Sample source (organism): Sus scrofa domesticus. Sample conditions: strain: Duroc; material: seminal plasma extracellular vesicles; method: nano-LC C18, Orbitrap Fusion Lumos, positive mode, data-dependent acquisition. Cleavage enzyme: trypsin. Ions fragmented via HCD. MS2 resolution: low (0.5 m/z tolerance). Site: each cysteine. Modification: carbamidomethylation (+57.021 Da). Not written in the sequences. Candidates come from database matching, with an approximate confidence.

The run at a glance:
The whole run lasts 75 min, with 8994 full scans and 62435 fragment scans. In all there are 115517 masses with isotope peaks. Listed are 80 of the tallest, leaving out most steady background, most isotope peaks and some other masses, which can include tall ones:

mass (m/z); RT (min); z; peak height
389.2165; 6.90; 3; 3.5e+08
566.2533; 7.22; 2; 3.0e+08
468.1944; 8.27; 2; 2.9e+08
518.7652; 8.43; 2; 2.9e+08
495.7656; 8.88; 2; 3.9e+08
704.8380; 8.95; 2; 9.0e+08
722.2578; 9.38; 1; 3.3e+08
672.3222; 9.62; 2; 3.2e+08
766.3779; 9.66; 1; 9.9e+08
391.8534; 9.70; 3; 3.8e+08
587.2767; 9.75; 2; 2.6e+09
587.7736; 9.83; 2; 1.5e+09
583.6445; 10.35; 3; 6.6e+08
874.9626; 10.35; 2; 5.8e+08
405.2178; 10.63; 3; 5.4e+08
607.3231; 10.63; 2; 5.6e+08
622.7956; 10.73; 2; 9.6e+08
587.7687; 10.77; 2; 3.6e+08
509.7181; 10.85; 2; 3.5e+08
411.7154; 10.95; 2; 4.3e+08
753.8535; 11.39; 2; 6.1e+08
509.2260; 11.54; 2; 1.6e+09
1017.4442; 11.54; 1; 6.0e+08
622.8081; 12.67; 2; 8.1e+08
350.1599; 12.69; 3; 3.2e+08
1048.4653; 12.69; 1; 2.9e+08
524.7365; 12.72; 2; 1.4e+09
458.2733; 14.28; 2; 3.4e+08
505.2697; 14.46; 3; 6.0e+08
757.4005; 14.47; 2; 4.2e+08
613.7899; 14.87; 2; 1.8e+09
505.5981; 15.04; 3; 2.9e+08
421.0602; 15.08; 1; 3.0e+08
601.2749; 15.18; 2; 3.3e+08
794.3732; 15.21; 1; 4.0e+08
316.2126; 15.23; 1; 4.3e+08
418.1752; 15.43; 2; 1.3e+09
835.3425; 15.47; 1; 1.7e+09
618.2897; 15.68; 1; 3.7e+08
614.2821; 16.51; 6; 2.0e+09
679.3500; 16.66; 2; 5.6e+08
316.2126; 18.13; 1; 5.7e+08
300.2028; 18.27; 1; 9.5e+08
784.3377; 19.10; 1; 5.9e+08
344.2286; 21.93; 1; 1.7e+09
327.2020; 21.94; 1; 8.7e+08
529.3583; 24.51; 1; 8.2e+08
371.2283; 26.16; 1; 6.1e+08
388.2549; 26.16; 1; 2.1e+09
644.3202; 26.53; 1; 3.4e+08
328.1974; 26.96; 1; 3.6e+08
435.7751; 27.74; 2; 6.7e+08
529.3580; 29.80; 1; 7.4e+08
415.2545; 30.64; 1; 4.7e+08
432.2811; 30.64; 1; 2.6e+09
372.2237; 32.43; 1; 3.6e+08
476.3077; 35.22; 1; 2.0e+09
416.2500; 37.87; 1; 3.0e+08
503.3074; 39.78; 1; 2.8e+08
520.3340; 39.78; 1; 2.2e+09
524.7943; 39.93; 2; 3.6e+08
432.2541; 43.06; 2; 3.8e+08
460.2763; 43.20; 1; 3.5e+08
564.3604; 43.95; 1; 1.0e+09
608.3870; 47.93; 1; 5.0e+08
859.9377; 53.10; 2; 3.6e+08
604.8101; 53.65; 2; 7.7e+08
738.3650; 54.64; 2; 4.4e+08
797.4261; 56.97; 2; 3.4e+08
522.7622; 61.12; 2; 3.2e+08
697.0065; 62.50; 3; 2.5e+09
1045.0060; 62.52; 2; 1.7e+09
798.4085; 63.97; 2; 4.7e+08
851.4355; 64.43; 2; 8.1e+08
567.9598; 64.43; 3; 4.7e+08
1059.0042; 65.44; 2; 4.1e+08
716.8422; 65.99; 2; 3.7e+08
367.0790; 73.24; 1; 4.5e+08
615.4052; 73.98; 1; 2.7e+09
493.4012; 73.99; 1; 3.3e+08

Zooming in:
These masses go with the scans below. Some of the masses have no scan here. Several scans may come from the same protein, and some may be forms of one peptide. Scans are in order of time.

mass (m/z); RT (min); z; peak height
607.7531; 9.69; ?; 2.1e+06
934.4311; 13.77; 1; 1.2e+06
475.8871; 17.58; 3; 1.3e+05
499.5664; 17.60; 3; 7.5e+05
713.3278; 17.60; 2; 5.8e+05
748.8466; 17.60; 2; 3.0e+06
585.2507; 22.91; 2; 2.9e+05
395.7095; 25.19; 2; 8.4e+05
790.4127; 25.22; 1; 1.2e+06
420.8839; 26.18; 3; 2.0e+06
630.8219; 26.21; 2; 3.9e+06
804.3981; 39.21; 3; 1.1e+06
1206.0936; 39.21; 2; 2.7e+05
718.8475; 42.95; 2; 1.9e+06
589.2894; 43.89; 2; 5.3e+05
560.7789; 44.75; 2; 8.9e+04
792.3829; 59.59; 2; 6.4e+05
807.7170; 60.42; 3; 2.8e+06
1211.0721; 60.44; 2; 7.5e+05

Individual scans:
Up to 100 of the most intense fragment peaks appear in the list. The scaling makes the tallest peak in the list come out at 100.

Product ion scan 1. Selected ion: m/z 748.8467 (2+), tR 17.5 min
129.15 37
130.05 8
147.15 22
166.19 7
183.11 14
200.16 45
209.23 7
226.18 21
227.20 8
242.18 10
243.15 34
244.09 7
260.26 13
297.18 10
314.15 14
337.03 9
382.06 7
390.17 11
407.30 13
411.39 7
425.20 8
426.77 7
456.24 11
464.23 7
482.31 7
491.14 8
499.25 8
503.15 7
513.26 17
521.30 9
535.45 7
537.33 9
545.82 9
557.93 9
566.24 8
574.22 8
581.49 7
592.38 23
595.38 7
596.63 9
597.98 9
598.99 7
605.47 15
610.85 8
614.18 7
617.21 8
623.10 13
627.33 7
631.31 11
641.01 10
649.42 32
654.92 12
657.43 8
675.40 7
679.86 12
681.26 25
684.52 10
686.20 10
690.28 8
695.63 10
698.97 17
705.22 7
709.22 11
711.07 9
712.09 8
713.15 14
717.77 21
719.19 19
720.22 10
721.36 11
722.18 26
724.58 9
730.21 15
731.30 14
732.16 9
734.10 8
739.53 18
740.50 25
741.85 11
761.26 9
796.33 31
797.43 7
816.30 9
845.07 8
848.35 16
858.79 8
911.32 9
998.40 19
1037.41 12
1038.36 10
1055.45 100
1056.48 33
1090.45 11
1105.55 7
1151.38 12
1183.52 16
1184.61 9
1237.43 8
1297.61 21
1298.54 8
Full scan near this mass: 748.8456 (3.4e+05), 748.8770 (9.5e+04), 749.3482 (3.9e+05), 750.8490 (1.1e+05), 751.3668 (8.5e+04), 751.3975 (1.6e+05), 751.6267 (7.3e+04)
Interpretation: AQNKGSDDCGGFLK
Estimated probability: 0.99
Other candidates: none in contention
Protein: Seminal plasma sperm motility inhibitor (SPMI, Q28920) (or a close relative)
Peak labels: 1055.45 (y10), 200.16 (b2), 129.15 (y1-H2O), 243.15 (y2-NH3), 1056.48 (y10 isotope), 649.42 (y12^2+), 796.33 (y7), 681.26 (y6), 592.38 (y11^2+), 147.15 (y1), 1297.61 (y12), 998.40 (y9), 1183.52 (y11), 183.11 (b2-NH3), 314.15 (b3), 407.30 (y3), 260.26 (y2), 1037.41 (y10-H2O), 1090.45 (b11), 456.24 (y8^2+), 297.18 (b3-NH3), 1038.36 (y10-H2O isotope), 242.18 (y2-H2O), 911.32 (y8), 521.30 (y5), 1184.61 (y11 isotope), 816.30 (b8), 1298.54 (y12 isotope), 425.20 (b4-NH3), 499.25 (b5), 1237.43 (b12), 797.43 (y7 isotope), 482.31 (b5-NH3), 464.23 (y4)

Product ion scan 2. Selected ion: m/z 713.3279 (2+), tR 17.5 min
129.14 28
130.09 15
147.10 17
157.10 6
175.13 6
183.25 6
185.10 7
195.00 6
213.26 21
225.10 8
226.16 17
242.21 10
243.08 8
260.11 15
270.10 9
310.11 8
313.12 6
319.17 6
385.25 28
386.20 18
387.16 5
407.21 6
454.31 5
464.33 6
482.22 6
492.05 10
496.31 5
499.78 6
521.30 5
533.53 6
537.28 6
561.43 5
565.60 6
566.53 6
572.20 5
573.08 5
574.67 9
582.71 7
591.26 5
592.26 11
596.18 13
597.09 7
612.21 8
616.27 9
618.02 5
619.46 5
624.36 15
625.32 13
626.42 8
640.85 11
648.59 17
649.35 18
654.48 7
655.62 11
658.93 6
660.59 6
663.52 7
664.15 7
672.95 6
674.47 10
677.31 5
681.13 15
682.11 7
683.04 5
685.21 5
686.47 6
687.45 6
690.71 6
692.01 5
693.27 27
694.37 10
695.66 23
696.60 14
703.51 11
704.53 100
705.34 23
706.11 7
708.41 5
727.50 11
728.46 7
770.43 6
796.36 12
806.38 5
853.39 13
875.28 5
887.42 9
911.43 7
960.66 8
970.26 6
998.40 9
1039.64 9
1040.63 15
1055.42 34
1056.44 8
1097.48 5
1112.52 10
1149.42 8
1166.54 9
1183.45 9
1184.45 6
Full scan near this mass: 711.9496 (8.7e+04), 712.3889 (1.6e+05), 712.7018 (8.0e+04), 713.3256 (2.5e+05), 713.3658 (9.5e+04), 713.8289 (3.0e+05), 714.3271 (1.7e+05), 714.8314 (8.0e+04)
Compared with scan 1, this peptide measures about 71.04 Da lighter. The two peak together, so the shorter may have broken off the longer in the ion source. Shared peaks include scan 1's y5, y7, y8, y9, y10, y11, y11^2+ and y12^2+.
Interpretation: QNKGSDDCGGFLK
Estimated probability: 0.99
Other candidates: none in contention
Protein: Seminal plasma sperm motility inhibitor (SPMI, Q28920) (or a close relative)
Peak labels: 704.53 (precursor-H2O^2+), 1055.42 (y10), 129.14 (y1-H2O), 649.35 (y12^2+), 226.16 (b2-NH3), 147.10 (y1), 260.11 (y2), 796.36 (y7), 592.26 (y11^2+), 242.21 (y2-H2O), 1166.54 (y11-NH3 or b11), 998.40 (y9), 1183.45 (y11), 1149.42 (b11-NH3), 225.10 (b2-H2O), 1056.44 (y10 isotope), 612.21 (b6-H2O), 911.43 (y8), 407.21 (y3), 499.78 (y9^2+), 464.33 (y4), 1184.45 (y11 isotope), 521.30 (y5)

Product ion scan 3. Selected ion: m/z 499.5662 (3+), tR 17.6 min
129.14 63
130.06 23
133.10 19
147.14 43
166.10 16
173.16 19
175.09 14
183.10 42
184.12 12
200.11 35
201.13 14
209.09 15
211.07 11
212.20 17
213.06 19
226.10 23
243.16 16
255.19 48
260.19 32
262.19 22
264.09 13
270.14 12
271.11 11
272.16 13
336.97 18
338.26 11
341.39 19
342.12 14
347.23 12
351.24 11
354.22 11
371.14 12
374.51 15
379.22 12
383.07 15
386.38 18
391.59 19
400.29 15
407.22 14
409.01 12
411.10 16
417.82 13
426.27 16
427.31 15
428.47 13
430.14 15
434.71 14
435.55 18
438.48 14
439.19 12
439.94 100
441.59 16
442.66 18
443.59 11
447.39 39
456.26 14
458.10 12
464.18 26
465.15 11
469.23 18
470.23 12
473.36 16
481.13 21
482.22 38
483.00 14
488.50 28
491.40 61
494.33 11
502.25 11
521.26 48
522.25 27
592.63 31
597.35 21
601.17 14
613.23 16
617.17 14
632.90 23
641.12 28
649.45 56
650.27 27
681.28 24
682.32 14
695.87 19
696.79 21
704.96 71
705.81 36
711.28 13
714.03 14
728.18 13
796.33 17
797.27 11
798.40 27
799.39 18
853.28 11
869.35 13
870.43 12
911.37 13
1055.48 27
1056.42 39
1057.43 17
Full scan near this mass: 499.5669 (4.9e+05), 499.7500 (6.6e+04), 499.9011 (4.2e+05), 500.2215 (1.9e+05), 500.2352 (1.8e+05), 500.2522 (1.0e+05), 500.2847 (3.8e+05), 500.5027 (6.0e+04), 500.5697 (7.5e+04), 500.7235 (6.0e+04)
Same neutral mass as scan 1, at another charge and at about the same time. The peaks in common include scan 1's y5, y6, y7, y8, y8^2+, y10, y11^2+ and y12^2+.
Interpretation: AQNKGSDDCGGFLK
Estimated probability: 0.99
Other candidates: none in contention
Protein: Seminal plasma sperm motility inhibitor (SPMI, Q28920) (or a close relative)
Peak labels: 129.14 (y1-H2O), 649.45 (y12^2+), 521.26 (y5), 147.14 (y1), 183.10 (b2-NH3), 482.22 (b5-NH3), 200.11 (b2), 260.19 (y2), 592.63 (y11^2+), 1055.48 (y10), 681.28 (y6), 796.33 (y7), 243.16 (y2-NH3), 456.26 (y8^2+), 682.32 (y6 isotope), 407.22 (y3), 911.37 (y8), 351.24 (b7^2+), 797.27 (y7 isotope)

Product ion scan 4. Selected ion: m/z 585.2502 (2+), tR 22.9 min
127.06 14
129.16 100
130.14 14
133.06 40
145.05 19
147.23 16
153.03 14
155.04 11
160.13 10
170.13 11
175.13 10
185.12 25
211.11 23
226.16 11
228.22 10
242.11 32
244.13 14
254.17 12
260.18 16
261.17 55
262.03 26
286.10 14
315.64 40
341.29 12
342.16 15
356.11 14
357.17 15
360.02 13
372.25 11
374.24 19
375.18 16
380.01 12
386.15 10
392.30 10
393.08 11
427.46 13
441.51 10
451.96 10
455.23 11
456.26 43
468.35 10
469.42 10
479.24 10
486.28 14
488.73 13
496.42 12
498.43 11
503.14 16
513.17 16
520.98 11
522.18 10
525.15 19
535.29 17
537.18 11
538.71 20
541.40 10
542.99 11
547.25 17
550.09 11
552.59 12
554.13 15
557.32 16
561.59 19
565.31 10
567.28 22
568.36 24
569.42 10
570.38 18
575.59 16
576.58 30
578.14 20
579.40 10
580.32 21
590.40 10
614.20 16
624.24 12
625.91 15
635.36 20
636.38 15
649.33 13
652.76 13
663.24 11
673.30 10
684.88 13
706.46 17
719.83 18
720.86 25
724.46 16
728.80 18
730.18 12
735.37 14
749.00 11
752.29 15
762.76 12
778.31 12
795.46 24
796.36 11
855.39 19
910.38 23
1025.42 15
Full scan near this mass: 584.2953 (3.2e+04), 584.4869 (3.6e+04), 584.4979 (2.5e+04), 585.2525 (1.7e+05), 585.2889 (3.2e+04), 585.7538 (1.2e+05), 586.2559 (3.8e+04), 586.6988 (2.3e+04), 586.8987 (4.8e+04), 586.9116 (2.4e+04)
Interpretation: GSDDCGGFLKN
Estimated probability: 0.99
Other candidates: none in contention
Protein: Seminal plasma sperm motility inhibitor (SPMI, Q28920) (or a close relative)
Peak labels: 261.17 (y2), 133.06 (y1), 242.11 (b3-H2O), 795.46 (y7), 910.38 (y8), 635.36 (y6), 145.05 (b2), 374.24 (y3), 260.18 (b3), 357.17 (y3-NH3 or b4-H2O), 1025.42 (y9), 127.06 (b2-H2O), 244.13 (y2-NH3), 778.31 (y7-NH3 or b8-H2O), 796.36 (y7 isotope)

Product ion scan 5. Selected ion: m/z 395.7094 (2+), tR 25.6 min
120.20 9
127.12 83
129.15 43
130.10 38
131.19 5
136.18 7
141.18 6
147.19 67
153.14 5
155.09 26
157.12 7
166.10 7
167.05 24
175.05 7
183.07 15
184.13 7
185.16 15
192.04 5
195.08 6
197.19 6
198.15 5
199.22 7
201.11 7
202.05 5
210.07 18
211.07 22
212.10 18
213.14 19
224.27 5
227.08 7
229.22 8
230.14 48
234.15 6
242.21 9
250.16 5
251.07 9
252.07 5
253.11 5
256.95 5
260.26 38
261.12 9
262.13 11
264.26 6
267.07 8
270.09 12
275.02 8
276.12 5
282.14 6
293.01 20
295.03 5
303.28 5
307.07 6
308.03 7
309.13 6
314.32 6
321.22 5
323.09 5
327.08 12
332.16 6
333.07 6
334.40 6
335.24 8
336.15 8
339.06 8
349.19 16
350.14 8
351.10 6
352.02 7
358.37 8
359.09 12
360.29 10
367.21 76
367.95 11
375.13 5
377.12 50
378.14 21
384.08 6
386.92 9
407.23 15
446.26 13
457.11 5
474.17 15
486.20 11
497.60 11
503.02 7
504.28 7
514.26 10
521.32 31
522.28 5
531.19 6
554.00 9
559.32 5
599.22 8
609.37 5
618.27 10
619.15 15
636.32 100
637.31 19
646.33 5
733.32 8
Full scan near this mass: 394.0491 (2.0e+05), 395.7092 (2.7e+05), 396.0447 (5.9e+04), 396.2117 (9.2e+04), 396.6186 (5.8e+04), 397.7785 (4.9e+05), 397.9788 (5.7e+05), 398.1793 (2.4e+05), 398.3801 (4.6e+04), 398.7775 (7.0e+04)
Interpretation: GPDNFLK
Estimated probability: 0.99
Other candidates: none in contention
Protein: Seminal plasma sperm motility inhibitor (SPMI, Q28920) (or a close relative)
Peak labels: 636.32 (y5), 127.12 (a2), 367.21 (y6^2+), 147.19 (y1), 129.15 (y1-H2O), 260.26 (y2), 521.32 (y4), 155.09 (b2), 637.31 (y5 isotope), 407.23 (y3), 270.09 (b3), 514.26 (b5-NH3), 242.21 (y2-H2O or a3), 386.92 (precursor-H2O^2+), 120.20 (imm. F), 733.32 (y6), 504.28 (y4-NH3), 384.08 (b4), 531.19 (b5), 522.28 (y4 isotope)

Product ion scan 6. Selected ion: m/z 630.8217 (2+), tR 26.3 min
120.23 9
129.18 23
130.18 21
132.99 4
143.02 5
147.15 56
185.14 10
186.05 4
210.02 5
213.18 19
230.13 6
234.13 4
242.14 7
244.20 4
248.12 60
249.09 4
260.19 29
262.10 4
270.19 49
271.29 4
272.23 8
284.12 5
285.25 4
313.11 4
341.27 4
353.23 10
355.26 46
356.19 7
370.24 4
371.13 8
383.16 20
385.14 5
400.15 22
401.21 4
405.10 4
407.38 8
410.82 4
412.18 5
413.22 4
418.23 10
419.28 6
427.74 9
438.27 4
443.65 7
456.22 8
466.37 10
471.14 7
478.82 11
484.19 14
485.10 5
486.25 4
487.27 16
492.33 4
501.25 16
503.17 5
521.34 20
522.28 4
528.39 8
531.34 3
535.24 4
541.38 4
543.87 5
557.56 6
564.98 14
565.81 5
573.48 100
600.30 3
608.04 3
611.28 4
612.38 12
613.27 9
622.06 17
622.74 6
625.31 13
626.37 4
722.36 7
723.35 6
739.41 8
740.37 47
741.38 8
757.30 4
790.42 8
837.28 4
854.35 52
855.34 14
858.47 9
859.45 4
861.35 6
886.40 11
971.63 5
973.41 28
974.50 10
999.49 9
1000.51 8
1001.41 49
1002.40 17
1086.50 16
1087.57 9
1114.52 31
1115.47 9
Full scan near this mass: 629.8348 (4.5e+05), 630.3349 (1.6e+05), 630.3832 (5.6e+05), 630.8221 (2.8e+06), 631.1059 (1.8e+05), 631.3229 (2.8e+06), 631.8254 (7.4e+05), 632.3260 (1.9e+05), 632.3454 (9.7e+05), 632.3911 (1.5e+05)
Against scan 5, this peptide measures about 470.22 Da heavier. The peaks in common include that scan's y1, y2, y3 and y4. Shifted by that mass: that scan's b2 to 625.31 (b6 here), b3 to 740.37 (b7 here), b4 to 854.35 (b8 here), b5 to 1001.41 (b9 here).
Interpretation: DQRAGPDNFLK
Estimated probability: 0.99
Other candidates: none in contention
Protein: Seminal plasma sperm motility inhibitor (SPMI, Q28920) (or a close relative)
Peak labels: 573.48 (y10^2+), 147.15 (y1), 854.35 (b8), 1001.41 (b9), 740.37 (b7), 1114.52 (b10), 260.19 (y2), 973.41 (a9), 129.18 (y1-H2O), 400.15 (b3), 521.34 (y4), 383.16 (b3-NH3), 1002.40 (b9 isotope), 622.06 (precursor-H2O^2+), 1086.50 (a10), 855.34 (b8 isotope), 625.31 (b6), 1115.47 (b10 isotope), 999.49 (y9-H2O), 427.74 (b8^2+), 741.38 (b7 isotope), 528.39 (b5), 790.42 (y7), 407.38 (y3), 242.14 (y2-H2O), 471.14 (b4), 722.36 (b7-H2O), 861.35 (y8), 401.21 (b3 isotope), 626.37 (b6 isotope), 837.28 (b8-NH3), 244.20 (b2), 522.28 (y4 isotope)

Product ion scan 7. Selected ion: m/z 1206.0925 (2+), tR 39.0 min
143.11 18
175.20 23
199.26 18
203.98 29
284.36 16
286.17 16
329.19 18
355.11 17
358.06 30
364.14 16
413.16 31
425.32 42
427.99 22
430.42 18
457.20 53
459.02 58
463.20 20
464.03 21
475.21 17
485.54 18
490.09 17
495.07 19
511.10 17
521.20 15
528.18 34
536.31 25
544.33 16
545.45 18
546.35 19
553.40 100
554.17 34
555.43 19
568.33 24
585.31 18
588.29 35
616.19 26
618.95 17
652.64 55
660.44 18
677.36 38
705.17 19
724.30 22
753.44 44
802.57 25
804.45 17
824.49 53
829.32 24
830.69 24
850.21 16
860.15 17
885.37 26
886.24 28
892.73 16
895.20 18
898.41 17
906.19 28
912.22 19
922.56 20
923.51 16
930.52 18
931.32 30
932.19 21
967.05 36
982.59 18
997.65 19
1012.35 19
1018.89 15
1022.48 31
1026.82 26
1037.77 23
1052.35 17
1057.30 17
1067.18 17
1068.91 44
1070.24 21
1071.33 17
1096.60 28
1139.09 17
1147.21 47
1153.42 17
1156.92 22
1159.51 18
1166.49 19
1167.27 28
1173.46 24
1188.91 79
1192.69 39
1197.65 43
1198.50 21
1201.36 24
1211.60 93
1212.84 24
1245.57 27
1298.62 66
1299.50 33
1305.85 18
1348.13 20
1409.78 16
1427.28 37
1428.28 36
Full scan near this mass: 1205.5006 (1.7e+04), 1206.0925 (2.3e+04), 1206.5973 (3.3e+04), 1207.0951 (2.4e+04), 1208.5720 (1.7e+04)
Interpretation: VCGGTTFVYQSSSNVATVKYSR
Estimated probability: 0.99
Other candidates: none in contention
Protein: Seminal plasma sperm motility inhibitor (SPMI, Q28920)
Peak labels: 553.40 (y4), 1211.60 (y11), 1298.62 (y12), 652.64 (y5), 824.49 (y7), 457.20 (b5-H2O), 753.44 (y6), 425.32 (y3), 1299.50 (y12 isotope), 1096.60 (b10-NH3), 536.31 (y4-NH3), 1037.77 (y9), 175.20 (y1), 705.17 (b7-H2O or y13-H2O^2+), 475.21 (b5), 804.45 (b8-H2O)

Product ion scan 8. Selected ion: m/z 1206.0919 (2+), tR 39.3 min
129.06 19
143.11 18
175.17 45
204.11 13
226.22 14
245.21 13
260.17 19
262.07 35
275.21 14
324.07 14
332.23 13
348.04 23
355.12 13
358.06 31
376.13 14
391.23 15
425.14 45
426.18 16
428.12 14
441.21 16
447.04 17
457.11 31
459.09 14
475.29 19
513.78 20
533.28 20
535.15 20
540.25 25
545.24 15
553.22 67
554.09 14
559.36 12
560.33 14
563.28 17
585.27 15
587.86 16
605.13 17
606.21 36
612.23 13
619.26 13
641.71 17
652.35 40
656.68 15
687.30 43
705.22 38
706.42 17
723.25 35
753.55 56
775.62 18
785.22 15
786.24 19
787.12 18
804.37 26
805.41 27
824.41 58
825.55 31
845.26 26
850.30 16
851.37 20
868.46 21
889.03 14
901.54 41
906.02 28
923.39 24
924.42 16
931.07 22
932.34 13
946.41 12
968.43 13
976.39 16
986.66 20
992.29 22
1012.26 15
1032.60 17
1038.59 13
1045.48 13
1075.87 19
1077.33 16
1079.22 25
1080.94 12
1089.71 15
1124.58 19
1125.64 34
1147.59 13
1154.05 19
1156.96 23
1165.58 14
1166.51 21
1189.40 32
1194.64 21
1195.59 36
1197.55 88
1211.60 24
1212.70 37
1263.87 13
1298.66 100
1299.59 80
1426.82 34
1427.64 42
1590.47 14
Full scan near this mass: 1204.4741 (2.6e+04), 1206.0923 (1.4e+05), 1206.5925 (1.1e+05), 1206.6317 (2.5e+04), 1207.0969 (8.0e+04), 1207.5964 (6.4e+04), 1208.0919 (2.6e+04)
The same precursor as scan 7 and at about the same time. The peaks in common include that scan's y1, y3, y4, y5, y6, y7, y11 and y12.
Interpretation: VCGGTTFVYQSSSNVATVKYSR
Estimated probability: 0.99
Other candidates: none in contention
Protein: Seminal plasma sperm motility inhibitor (SPMI, Q28920)
Peak labels: 1298.66 (y12), 1299.59 (y12 isotope), 553.22 (y4), 824.41 (y7), 753.55 (y6), 175.17 (y1), 425.14 (y3), 652.35 (y5), 705.22 (b7-H2O), 606.21 (y11^2+), 723.25 (b7), 262.07 (y2), 1426.82 (y13), 825.55 (y7 isotope), 457.11 (b5-H2O), 804.37 (b8-H2O), 1211.60 (y11), 923.39 (y8), 475.29 (b5), 1124.58 (y10), 260.17 (b2), 924.42 (y8 isotope), 426.18 (y3 isotope), 554.09 (y4 isotope)

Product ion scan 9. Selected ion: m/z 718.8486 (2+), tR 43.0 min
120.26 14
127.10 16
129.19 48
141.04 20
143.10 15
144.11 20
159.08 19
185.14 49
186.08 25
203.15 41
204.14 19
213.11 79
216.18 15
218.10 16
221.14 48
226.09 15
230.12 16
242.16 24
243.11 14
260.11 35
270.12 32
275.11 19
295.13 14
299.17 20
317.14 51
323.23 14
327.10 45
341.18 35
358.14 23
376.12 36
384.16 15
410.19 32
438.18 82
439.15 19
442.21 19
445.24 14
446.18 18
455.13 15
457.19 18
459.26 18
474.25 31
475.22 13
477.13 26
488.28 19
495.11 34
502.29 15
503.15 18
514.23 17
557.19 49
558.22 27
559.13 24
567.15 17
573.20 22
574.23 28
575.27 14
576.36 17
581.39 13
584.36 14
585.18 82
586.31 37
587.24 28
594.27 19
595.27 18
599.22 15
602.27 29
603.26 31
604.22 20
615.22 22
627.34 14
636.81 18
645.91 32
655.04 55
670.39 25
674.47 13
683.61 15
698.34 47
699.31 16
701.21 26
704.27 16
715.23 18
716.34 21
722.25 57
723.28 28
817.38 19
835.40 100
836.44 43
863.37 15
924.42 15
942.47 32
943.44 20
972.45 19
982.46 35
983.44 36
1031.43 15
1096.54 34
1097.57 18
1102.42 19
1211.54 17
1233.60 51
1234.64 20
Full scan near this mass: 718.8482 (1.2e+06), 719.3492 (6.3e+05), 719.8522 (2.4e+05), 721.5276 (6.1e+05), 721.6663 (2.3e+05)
Interpretation: AGPDNFLKVCGGTT
Estimated probability: 0.99
Other candidates: none in contention
Protein: Seminal plasma sperm motility inhibitor (SPMI, Q28920)
Peak labels: 835.40 (y8), 438.18 (b5-NH3), 585.18 (b6-NH3), 722.25 (y7), 655.04 (y12^2+), 129.19 (b2), 221.14 (y2), 836.44 (y8 isotope), 586.31 (b6-NH3 isotope), 341.18 (b4), 982.46 (y9), 1096.54 (y10), 495.11 (y5), 942.47 (b9), 602.27 (b6), 574.23 (a6), 723.28 (y7 isotope), 477.13 (y5-H2O), 943.44 (b9 isotope), 1102.42 (b10), 439.15 (b5-NH3 isotope), 817.38 (y8-H2O), 594.27 (y6), 1097.57 (y10 isotope), 715.23 (b7), 1211.54 (y11), 704.27 (y7-H2O), 455.13 (b5), 226.09 (b3), 924.42 (b9-H2O), 323.23 (b4-H2O), 584.36 (b6-H2O)

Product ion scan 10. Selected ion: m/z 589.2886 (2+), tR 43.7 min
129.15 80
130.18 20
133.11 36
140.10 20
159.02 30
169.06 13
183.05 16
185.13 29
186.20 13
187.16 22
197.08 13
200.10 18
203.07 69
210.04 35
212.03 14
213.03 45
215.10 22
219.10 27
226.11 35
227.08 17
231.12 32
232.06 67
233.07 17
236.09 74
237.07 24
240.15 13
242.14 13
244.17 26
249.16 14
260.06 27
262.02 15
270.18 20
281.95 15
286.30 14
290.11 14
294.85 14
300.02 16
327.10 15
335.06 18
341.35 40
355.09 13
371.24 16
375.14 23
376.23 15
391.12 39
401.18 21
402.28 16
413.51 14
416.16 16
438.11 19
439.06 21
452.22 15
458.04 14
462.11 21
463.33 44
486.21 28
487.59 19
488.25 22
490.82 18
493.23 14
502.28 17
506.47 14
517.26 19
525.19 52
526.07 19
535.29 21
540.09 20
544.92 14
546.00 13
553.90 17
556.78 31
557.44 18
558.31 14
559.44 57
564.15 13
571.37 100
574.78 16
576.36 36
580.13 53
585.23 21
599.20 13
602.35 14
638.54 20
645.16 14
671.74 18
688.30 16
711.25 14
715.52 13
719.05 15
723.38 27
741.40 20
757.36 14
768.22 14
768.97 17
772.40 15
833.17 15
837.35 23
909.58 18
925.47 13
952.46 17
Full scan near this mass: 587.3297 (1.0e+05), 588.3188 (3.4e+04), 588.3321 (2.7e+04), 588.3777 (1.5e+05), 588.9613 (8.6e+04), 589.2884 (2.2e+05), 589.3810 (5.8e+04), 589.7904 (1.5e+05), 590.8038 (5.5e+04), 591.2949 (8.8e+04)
Compared with scan 9, this peptide measures about 259.12 Da lighter. Shared peaks include that scan's b2, b3, b4 and b6. Moved by the same mass: scan 9's y5 to 236.09 (y2 here), y7 to 463.33 (y4 here), y8 to 576.36 (y5 here), y9 to 723.38 (y6 here), y11 to 952.46 (y8 here).
Interpretation: AGPDNFLKVCG
Estimated probability: 0.99
Other candidates: none in contention
Protein: Seminal plasma sperm motility inhibitor (SPMI, Q28920) (or a close relative)
Peak labels: 129.15 (b2), 236.09 (y2), 580.13 (precursor-H2O^2+), 525.19 (y9^2+), 463.33 (y4), 341.35 (b4), 576.36 (y5), 226.11 (b3), 723.38 (y6), 585.23 (b6-NH3), 952.46 (y8), 602.35 (b6), 925.47 (b9-NH3)

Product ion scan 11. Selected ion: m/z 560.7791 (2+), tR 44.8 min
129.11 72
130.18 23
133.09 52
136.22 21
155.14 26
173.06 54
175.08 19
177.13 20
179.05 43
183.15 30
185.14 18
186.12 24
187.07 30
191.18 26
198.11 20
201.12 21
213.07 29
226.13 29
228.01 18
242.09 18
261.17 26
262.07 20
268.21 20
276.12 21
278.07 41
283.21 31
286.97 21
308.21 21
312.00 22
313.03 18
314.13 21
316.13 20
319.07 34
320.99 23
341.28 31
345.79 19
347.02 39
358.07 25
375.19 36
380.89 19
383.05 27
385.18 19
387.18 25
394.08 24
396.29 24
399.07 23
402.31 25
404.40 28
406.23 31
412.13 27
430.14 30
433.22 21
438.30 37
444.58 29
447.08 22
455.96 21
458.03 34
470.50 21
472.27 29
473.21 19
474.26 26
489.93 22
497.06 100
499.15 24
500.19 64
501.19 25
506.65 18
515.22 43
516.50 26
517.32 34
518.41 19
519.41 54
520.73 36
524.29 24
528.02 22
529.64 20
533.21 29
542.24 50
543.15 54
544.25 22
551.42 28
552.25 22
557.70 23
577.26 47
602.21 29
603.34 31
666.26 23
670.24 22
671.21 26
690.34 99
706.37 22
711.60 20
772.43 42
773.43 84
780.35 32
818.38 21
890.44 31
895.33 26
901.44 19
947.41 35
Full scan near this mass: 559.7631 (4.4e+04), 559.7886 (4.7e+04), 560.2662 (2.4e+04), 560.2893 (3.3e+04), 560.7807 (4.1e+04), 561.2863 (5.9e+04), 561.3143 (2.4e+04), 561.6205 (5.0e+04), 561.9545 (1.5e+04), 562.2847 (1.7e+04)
Compared with scan 10, this peptide measures about 57.02 Da lighter. Recurring here: that scan's b2, b3, b4 and b6. Shifted by that mass: that scan's y2 to 179.05 (y1 here), y4 to 406.23 (y3 here), y5 to 519.41 (y4 here).
Interpretation: AGPDNFLKVC
Estimated probability: 0.99
Other candidates: none in contention
Protein: Seminal plasma sperm motility inhibitor (SPMI, Q28920) (or a close relative)
Peak labels: 129.11 (b2), 519.41 (y4), 179.05 (y1), 278.07 (y2), 780.35 (y6), 341.28 (b4), 406.23 (y3), 602.21 (b6), 226.13 (b3), 198.11 (a3)

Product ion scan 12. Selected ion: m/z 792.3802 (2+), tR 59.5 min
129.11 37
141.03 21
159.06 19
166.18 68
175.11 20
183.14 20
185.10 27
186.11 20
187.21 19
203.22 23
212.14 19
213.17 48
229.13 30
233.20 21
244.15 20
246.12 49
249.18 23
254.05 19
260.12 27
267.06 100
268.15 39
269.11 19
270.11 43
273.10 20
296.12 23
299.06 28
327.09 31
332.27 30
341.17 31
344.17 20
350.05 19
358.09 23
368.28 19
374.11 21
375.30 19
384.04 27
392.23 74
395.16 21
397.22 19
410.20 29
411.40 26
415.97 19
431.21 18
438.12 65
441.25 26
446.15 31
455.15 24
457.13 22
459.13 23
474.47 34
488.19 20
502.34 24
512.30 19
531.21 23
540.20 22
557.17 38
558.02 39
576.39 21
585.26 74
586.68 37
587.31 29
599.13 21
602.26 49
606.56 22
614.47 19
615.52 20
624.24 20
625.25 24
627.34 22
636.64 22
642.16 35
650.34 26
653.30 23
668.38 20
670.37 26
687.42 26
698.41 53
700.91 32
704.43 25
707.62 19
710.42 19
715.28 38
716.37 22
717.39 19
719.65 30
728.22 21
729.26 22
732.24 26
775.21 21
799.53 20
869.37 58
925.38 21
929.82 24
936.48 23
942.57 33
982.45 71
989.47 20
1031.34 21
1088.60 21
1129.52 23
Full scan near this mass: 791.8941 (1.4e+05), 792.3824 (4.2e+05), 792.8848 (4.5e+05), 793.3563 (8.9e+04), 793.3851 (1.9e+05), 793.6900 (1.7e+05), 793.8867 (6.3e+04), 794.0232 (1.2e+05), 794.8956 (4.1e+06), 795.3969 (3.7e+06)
Relative to scan 9, the neutral mass is about 147.06 Da heavier. Shared peaks include that scan's b2, b4, b5, b6, b7 and b9. Moved by the same mass: scan 9's y2 to 368.28 (y3 here), y5 to 642.16 (y6 here), y7 to 869.37 (y8 here), y8 to 982.45 (y9 here), y9 to 1129.52 (y10 here).
Interpretation: AGPDNFLKVCGGTTF
Estimated probability: 0.99
Other candidates: none in contention
Protein: Seminal plasma sperm motility inhibitor (SPMI, Q28920)
Peak labels: 267.06 (y2), 585.26 (b6-NH3), 982.45 (y9), 166.18 (y1), 438.12 (b5-NH3), 869.37 (y8), 602.26 (b6), 715.28 (b7), 129.11 (b2), 642.16 (y6), 942.57 (b9), 341.17 (b4), 455.15 (b5), 1129.52 (y10), 716.37 (b7 isotope), 925.38 (b9-NH3), 624.24 (y6-H2O), 368.28 (y3)

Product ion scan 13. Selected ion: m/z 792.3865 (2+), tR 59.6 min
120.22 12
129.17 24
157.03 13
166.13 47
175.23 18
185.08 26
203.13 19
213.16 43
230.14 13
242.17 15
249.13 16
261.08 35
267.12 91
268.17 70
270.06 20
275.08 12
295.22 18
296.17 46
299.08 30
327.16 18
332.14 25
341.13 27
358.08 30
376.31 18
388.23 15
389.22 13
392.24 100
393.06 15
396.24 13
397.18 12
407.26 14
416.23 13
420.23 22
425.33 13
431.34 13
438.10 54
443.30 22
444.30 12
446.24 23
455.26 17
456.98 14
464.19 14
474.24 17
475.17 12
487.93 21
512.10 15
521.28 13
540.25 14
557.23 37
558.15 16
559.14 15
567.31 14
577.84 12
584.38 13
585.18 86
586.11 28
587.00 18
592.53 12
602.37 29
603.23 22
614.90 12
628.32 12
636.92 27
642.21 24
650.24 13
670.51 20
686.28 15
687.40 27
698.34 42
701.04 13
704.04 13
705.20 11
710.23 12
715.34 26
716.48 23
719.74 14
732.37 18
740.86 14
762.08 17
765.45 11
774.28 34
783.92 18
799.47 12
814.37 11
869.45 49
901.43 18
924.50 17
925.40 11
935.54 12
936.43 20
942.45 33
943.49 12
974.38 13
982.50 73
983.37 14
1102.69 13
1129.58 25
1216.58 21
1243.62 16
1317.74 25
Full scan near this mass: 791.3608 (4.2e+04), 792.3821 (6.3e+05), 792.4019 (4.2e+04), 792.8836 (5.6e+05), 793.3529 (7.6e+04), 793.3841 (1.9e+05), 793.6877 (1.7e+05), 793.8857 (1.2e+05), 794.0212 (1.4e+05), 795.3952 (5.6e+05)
Same precursor as scan 12 and at about the same time. Recurring here: scan 12's b7, b9, y1, y2, y6, y8, y9 and y10.
Interpretation: AGPDNFLKVCGGTTF
Estimated probability: 0.90
Other candidates: none in contention
Protein: Seminal plasma sperm motility inhibitor (SPMI, Q28920)
Peak labels: 267.12 (y2), 585.18 (b6-NH3), 982.50 (y9), 438.10 (b5-NH3), 869.45 (y8), 166.13 (y1), 698.34 (b7-NH3), 942.45 (b9), 602.37 (b6), 586.11 (b6-NH3 isotope), 341.13 (b4), 715.34 (b7), 1129.58 (y10), 1317.74 (b13), 129.17 (b2), 642.21 (y6), 1216.58 (b12), 455.26 (b5), 924.50 (b9-H2O), 249.13 (y2-H2O), 1243.62 (y11), 464.19 (y5-H2O), 983.37 (y9 isotope), 425.33 (y4), 120.22 (imm. F), 943.49 (b9 isotope), 925.40 (b9-H2O isotope)

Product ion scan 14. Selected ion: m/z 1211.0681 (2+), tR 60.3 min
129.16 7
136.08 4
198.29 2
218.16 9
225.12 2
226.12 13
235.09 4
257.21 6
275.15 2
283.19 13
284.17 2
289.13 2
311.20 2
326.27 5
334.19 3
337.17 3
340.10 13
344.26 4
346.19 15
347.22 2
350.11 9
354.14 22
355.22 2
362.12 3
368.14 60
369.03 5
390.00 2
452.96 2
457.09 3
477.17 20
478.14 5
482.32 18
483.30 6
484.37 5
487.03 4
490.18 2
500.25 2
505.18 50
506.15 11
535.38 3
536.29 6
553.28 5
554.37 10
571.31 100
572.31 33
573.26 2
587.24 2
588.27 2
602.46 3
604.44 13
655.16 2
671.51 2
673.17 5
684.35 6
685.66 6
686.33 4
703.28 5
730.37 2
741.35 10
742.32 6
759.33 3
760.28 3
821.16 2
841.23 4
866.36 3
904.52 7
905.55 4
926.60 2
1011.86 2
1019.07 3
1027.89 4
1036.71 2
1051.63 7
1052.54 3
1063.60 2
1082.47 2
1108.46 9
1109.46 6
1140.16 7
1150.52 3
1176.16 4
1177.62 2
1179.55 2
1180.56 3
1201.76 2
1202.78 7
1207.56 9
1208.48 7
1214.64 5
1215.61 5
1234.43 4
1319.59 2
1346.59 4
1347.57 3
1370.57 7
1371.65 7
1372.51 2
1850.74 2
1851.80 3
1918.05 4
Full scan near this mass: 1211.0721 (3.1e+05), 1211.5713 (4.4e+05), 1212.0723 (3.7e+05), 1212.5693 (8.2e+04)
Interpretation: [Formyl]-DSHHPASSFNVYFYGIPQGAKA
Estimated probability: 0.85
Other candidates: other (prob. 0.15)
Protein: a variant or close relative of Seminal plasma sperm motility inhibitor (SPMI, Q28920)
Peak labels: 571.31 (y6), 368.14 (b3), 505.18 (b4), 572.31 (y6 isotope), 477.17 (a4), 346.19 (y4), 604.44 (b11^2+), 340.10 (a3), 506.15 (b4 isotope), 741.35 (y8), 554.37 (y6-NH3), 350.11 (b3-H2O), 1108.46 (b10), 218.16 (y2), 1207.56 (b11), 1208.48 (b11 isotope), 1051.63 (y10), 904.52 (y9), 1370.57 (b12), 1109.46 (b10 isotope), 684.35 (y7), 1214.64 (y11), 369.03 (b3 isotope), 553.28 (y6-H2O), 673.17 (b6), 1215.61 (y11 isotope), 905.55 (y9 isotope), 136.08 (imm. Y), 760.28 (b7), 1052.54 (y10 isotope), 289.13 (y3), 1179.55 (a11), 1850.74 (b16)

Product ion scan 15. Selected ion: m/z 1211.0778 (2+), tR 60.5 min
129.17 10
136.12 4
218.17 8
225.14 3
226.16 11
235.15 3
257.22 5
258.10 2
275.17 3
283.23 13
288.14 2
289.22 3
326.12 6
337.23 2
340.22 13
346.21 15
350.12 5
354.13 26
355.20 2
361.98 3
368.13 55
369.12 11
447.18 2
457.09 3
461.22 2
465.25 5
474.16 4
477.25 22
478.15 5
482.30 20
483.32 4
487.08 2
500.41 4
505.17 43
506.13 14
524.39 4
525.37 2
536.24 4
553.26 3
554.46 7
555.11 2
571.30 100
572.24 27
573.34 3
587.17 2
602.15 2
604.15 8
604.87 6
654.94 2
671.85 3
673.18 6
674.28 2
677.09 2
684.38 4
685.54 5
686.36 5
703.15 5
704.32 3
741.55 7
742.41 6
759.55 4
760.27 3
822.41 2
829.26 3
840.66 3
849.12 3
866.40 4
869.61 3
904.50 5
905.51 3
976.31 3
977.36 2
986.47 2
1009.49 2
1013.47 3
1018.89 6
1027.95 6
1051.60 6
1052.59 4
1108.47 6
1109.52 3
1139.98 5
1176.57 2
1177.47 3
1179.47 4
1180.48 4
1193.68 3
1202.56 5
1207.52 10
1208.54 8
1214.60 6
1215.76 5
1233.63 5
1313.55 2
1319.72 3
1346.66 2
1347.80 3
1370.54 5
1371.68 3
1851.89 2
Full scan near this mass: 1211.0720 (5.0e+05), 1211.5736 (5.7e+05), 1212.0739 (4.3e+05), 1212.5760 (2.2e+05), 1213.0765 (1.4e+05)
The same precursor as scan 14 and at about the same time. Recurring here: scan 14's y3, y4, y6, y7, y8, y9, y10 and y11.
Interpretation: [Formyl]-DSHHPASSFNVYFYGIPQGAKA
Estimated probability: 0.90
Other candidates: none in contention
Protein: a variant or close relative of Seminal plasma sperm motility inhibitor (SPMI, Q28920)
Peak labels: 571.30 (y6), 368.13 (b3), 505.17 (b4), 572.24 (y6 isotope), 477.25 (a4), 346.21 (y4), 506.13 (b4 isotope), 340.22 (a3), 369.12 (b3 isotope), 1207.52 (b11), 604.15 (b11^2+), 1208.54 (b11 isotope), 218.17 (y2), 741.55 (y8), 1214.60 (y11), 673.18 (b6), 1108.47 (b10), 1051.60 (y10), 904.50 (y9), 1215.76 (y11 isotope), 1370.54 (b12), 350.12 (b3-H2O), 136.12 (imm. Y), 474.16 (y5), 684.38 (y7), 1052.59 (y10 isotope), 905.51 (y9 isotope), 1371.68 (b12 isotope), 553.26 (y6-H2O), 1109.52 (b10 isotope), 976.31 (b9-H2O), 760.27 (b7), 829.26 (b8-H2O), 289.22 (y3), 602.15 (b5), 674.28 (b6 isotope), 487.08 (b4-H2O)

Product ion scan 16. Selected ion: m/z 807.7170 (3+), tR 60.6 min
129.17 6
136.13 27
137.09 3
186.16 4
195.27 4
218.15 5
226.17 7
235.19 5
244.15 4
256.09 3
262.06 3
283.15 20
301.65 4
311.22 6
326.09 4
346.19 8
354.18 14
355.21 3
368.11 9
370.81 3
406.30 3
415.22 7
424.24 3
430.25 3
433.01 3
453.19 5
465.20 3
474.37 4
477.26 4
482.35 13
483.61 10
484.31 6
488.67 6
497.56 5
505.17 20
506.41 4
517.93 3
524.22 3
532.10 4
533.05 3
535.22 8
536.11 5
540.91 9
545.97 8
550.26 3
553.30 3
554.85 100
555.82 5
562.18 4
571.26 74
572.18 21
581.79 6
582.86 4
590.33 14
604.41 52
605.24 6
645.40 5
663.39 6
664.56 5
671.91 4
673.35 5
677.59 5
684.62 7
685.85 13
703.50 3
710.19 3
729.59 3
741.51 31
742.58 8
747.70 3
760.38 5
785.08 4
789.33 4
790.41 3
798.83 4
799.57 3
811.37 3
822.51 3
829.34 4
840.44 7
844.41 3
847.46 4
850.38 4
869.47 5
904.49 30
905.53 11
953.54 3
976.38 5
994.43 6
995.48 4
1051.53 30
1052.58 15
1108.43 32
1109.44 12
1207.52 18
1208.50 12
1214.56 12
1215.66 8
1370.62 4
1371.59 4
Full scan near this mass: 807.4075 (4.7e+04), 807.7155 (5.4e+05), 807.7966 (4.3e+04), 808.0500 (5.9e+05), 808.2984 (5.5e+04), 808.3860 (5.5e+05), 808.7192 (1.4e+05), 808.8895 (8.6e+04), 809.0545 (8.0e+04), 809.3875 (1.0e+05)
The same neutral mass as scan 14, at another charge and at about the same time. The peaks in common include scan 14's b12, y2, y4, y6, y8, y9, y10 and y11.
Interpretation: [Formyl]-DSHHPASSFNVYFYGIPQGAKA
Estimated probability: 0.65
Other candidates: DS[Formyl]HHPASSFNVYFYGIPQGAKA (prob. 0.15); other (prob. 0.20)
These differ only in where the modification sits.
Protein: a variant or close relative of Seminal plasma sperm motility inhibitor (SPMI, Q28920), if the peptide is right
Peak labels under the best match: 554.85 (b10^2+), 571.26 (y6), 604.41 (b11^2+), 1108.43 (b10), 741.51 (y8), 1051.53 (y10), 904.49 (y9), 136.13 (imm. Y), 572.18 (y6 isotope), 505.17 (b4), 1207.52 (b11), 1052.58 (y10 isotope), 685.85 (b12^2+), 1208.50 (b11 isotope), 1214.56 (y11), 1109.44 (b10 isotope), 905.53 (y9 isotope), 368.11 (b3), 742.58 (y8 isotope), 1215.66 (y11 isotope), 346.19 (y4), 994.43 (b9), 673.35 (b6), 218.15 (y2), 760.38 (b7), 869.47 (b15^2+), 976.38 (b9-H2O), 995.48 (b9 isotope), 474.37 (y5), 1370.62 (b12), 301.65 (b5^2+), 847.46 (b8), 1371.59 (b12 isotope), 829.34 (b8-H2O), 553.30 (y6-H2O)

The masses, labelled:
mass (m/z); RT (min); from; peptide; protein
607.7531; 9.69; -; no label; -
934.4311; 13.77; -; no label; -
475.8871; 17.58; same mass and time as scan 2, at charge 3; QNKGSDDCGGFLK; SPMI (or a close relative)
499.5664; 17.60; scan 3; AQNKGSDDCGGFLK; SPMI (or a close relative)
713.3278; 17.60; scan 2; QNKGSDDCGGFLK; SPMI (or a close relative)
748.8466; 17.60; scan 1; AQNKGSDDCGGFLK; SPMI (or a close relative)
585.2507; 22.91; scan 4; GSDDCGGFLKN; SPMI (or a close relative)
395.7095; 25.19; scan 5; GPDNFLK; SPMI (or a close relative)
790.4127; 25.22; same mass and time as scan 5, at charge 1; GPDNFLK; SPMI (or a close relative)
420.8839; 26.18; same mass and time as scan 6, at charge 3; DQRAGPDNFLK; SPMI (or a close relative)
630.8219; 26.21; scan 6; DQRAGPDNFLK; SPMI (or a close relative)
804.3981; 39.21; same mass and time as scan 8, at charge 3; VCGGTTFVYQSSSNVATVKYSR; SPMI
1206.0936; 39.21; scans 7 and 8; VCGGTTFVYQSSSNVATVKYSR; SPMI
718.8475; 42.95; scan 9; AGPDNFLKVCGGTT; SPMI
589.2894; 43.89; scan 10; AGPDNFLKVCG; SPMI (or a close relative)
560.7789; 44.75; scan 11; AGPDNFLKVC; SPMI (or a close relative)
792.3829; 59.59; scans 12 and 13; AGPDNFLKVCGGTTF; SPMI
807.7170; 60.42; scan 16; [Formyl]-DSHHPASSFNVYFYGIPQGAKA (uncertain); a variant or close relative of SPMI, if the peptide is right
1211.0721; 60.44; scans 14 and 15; [Formyl]-DSHHPASSFNVYFYGIPQGAKA; a variant or close relative of SPMI

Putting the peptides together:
- Scans 1, 2, 3, 4, 5, 6, 7, 8, 9, 10, 11, 12, 13, 14 and 15: 11 peptides of Seminal plasma sperm motility inhibitor (SPMI, Q28920) or of its close relatives. Scan 16 may belong here too.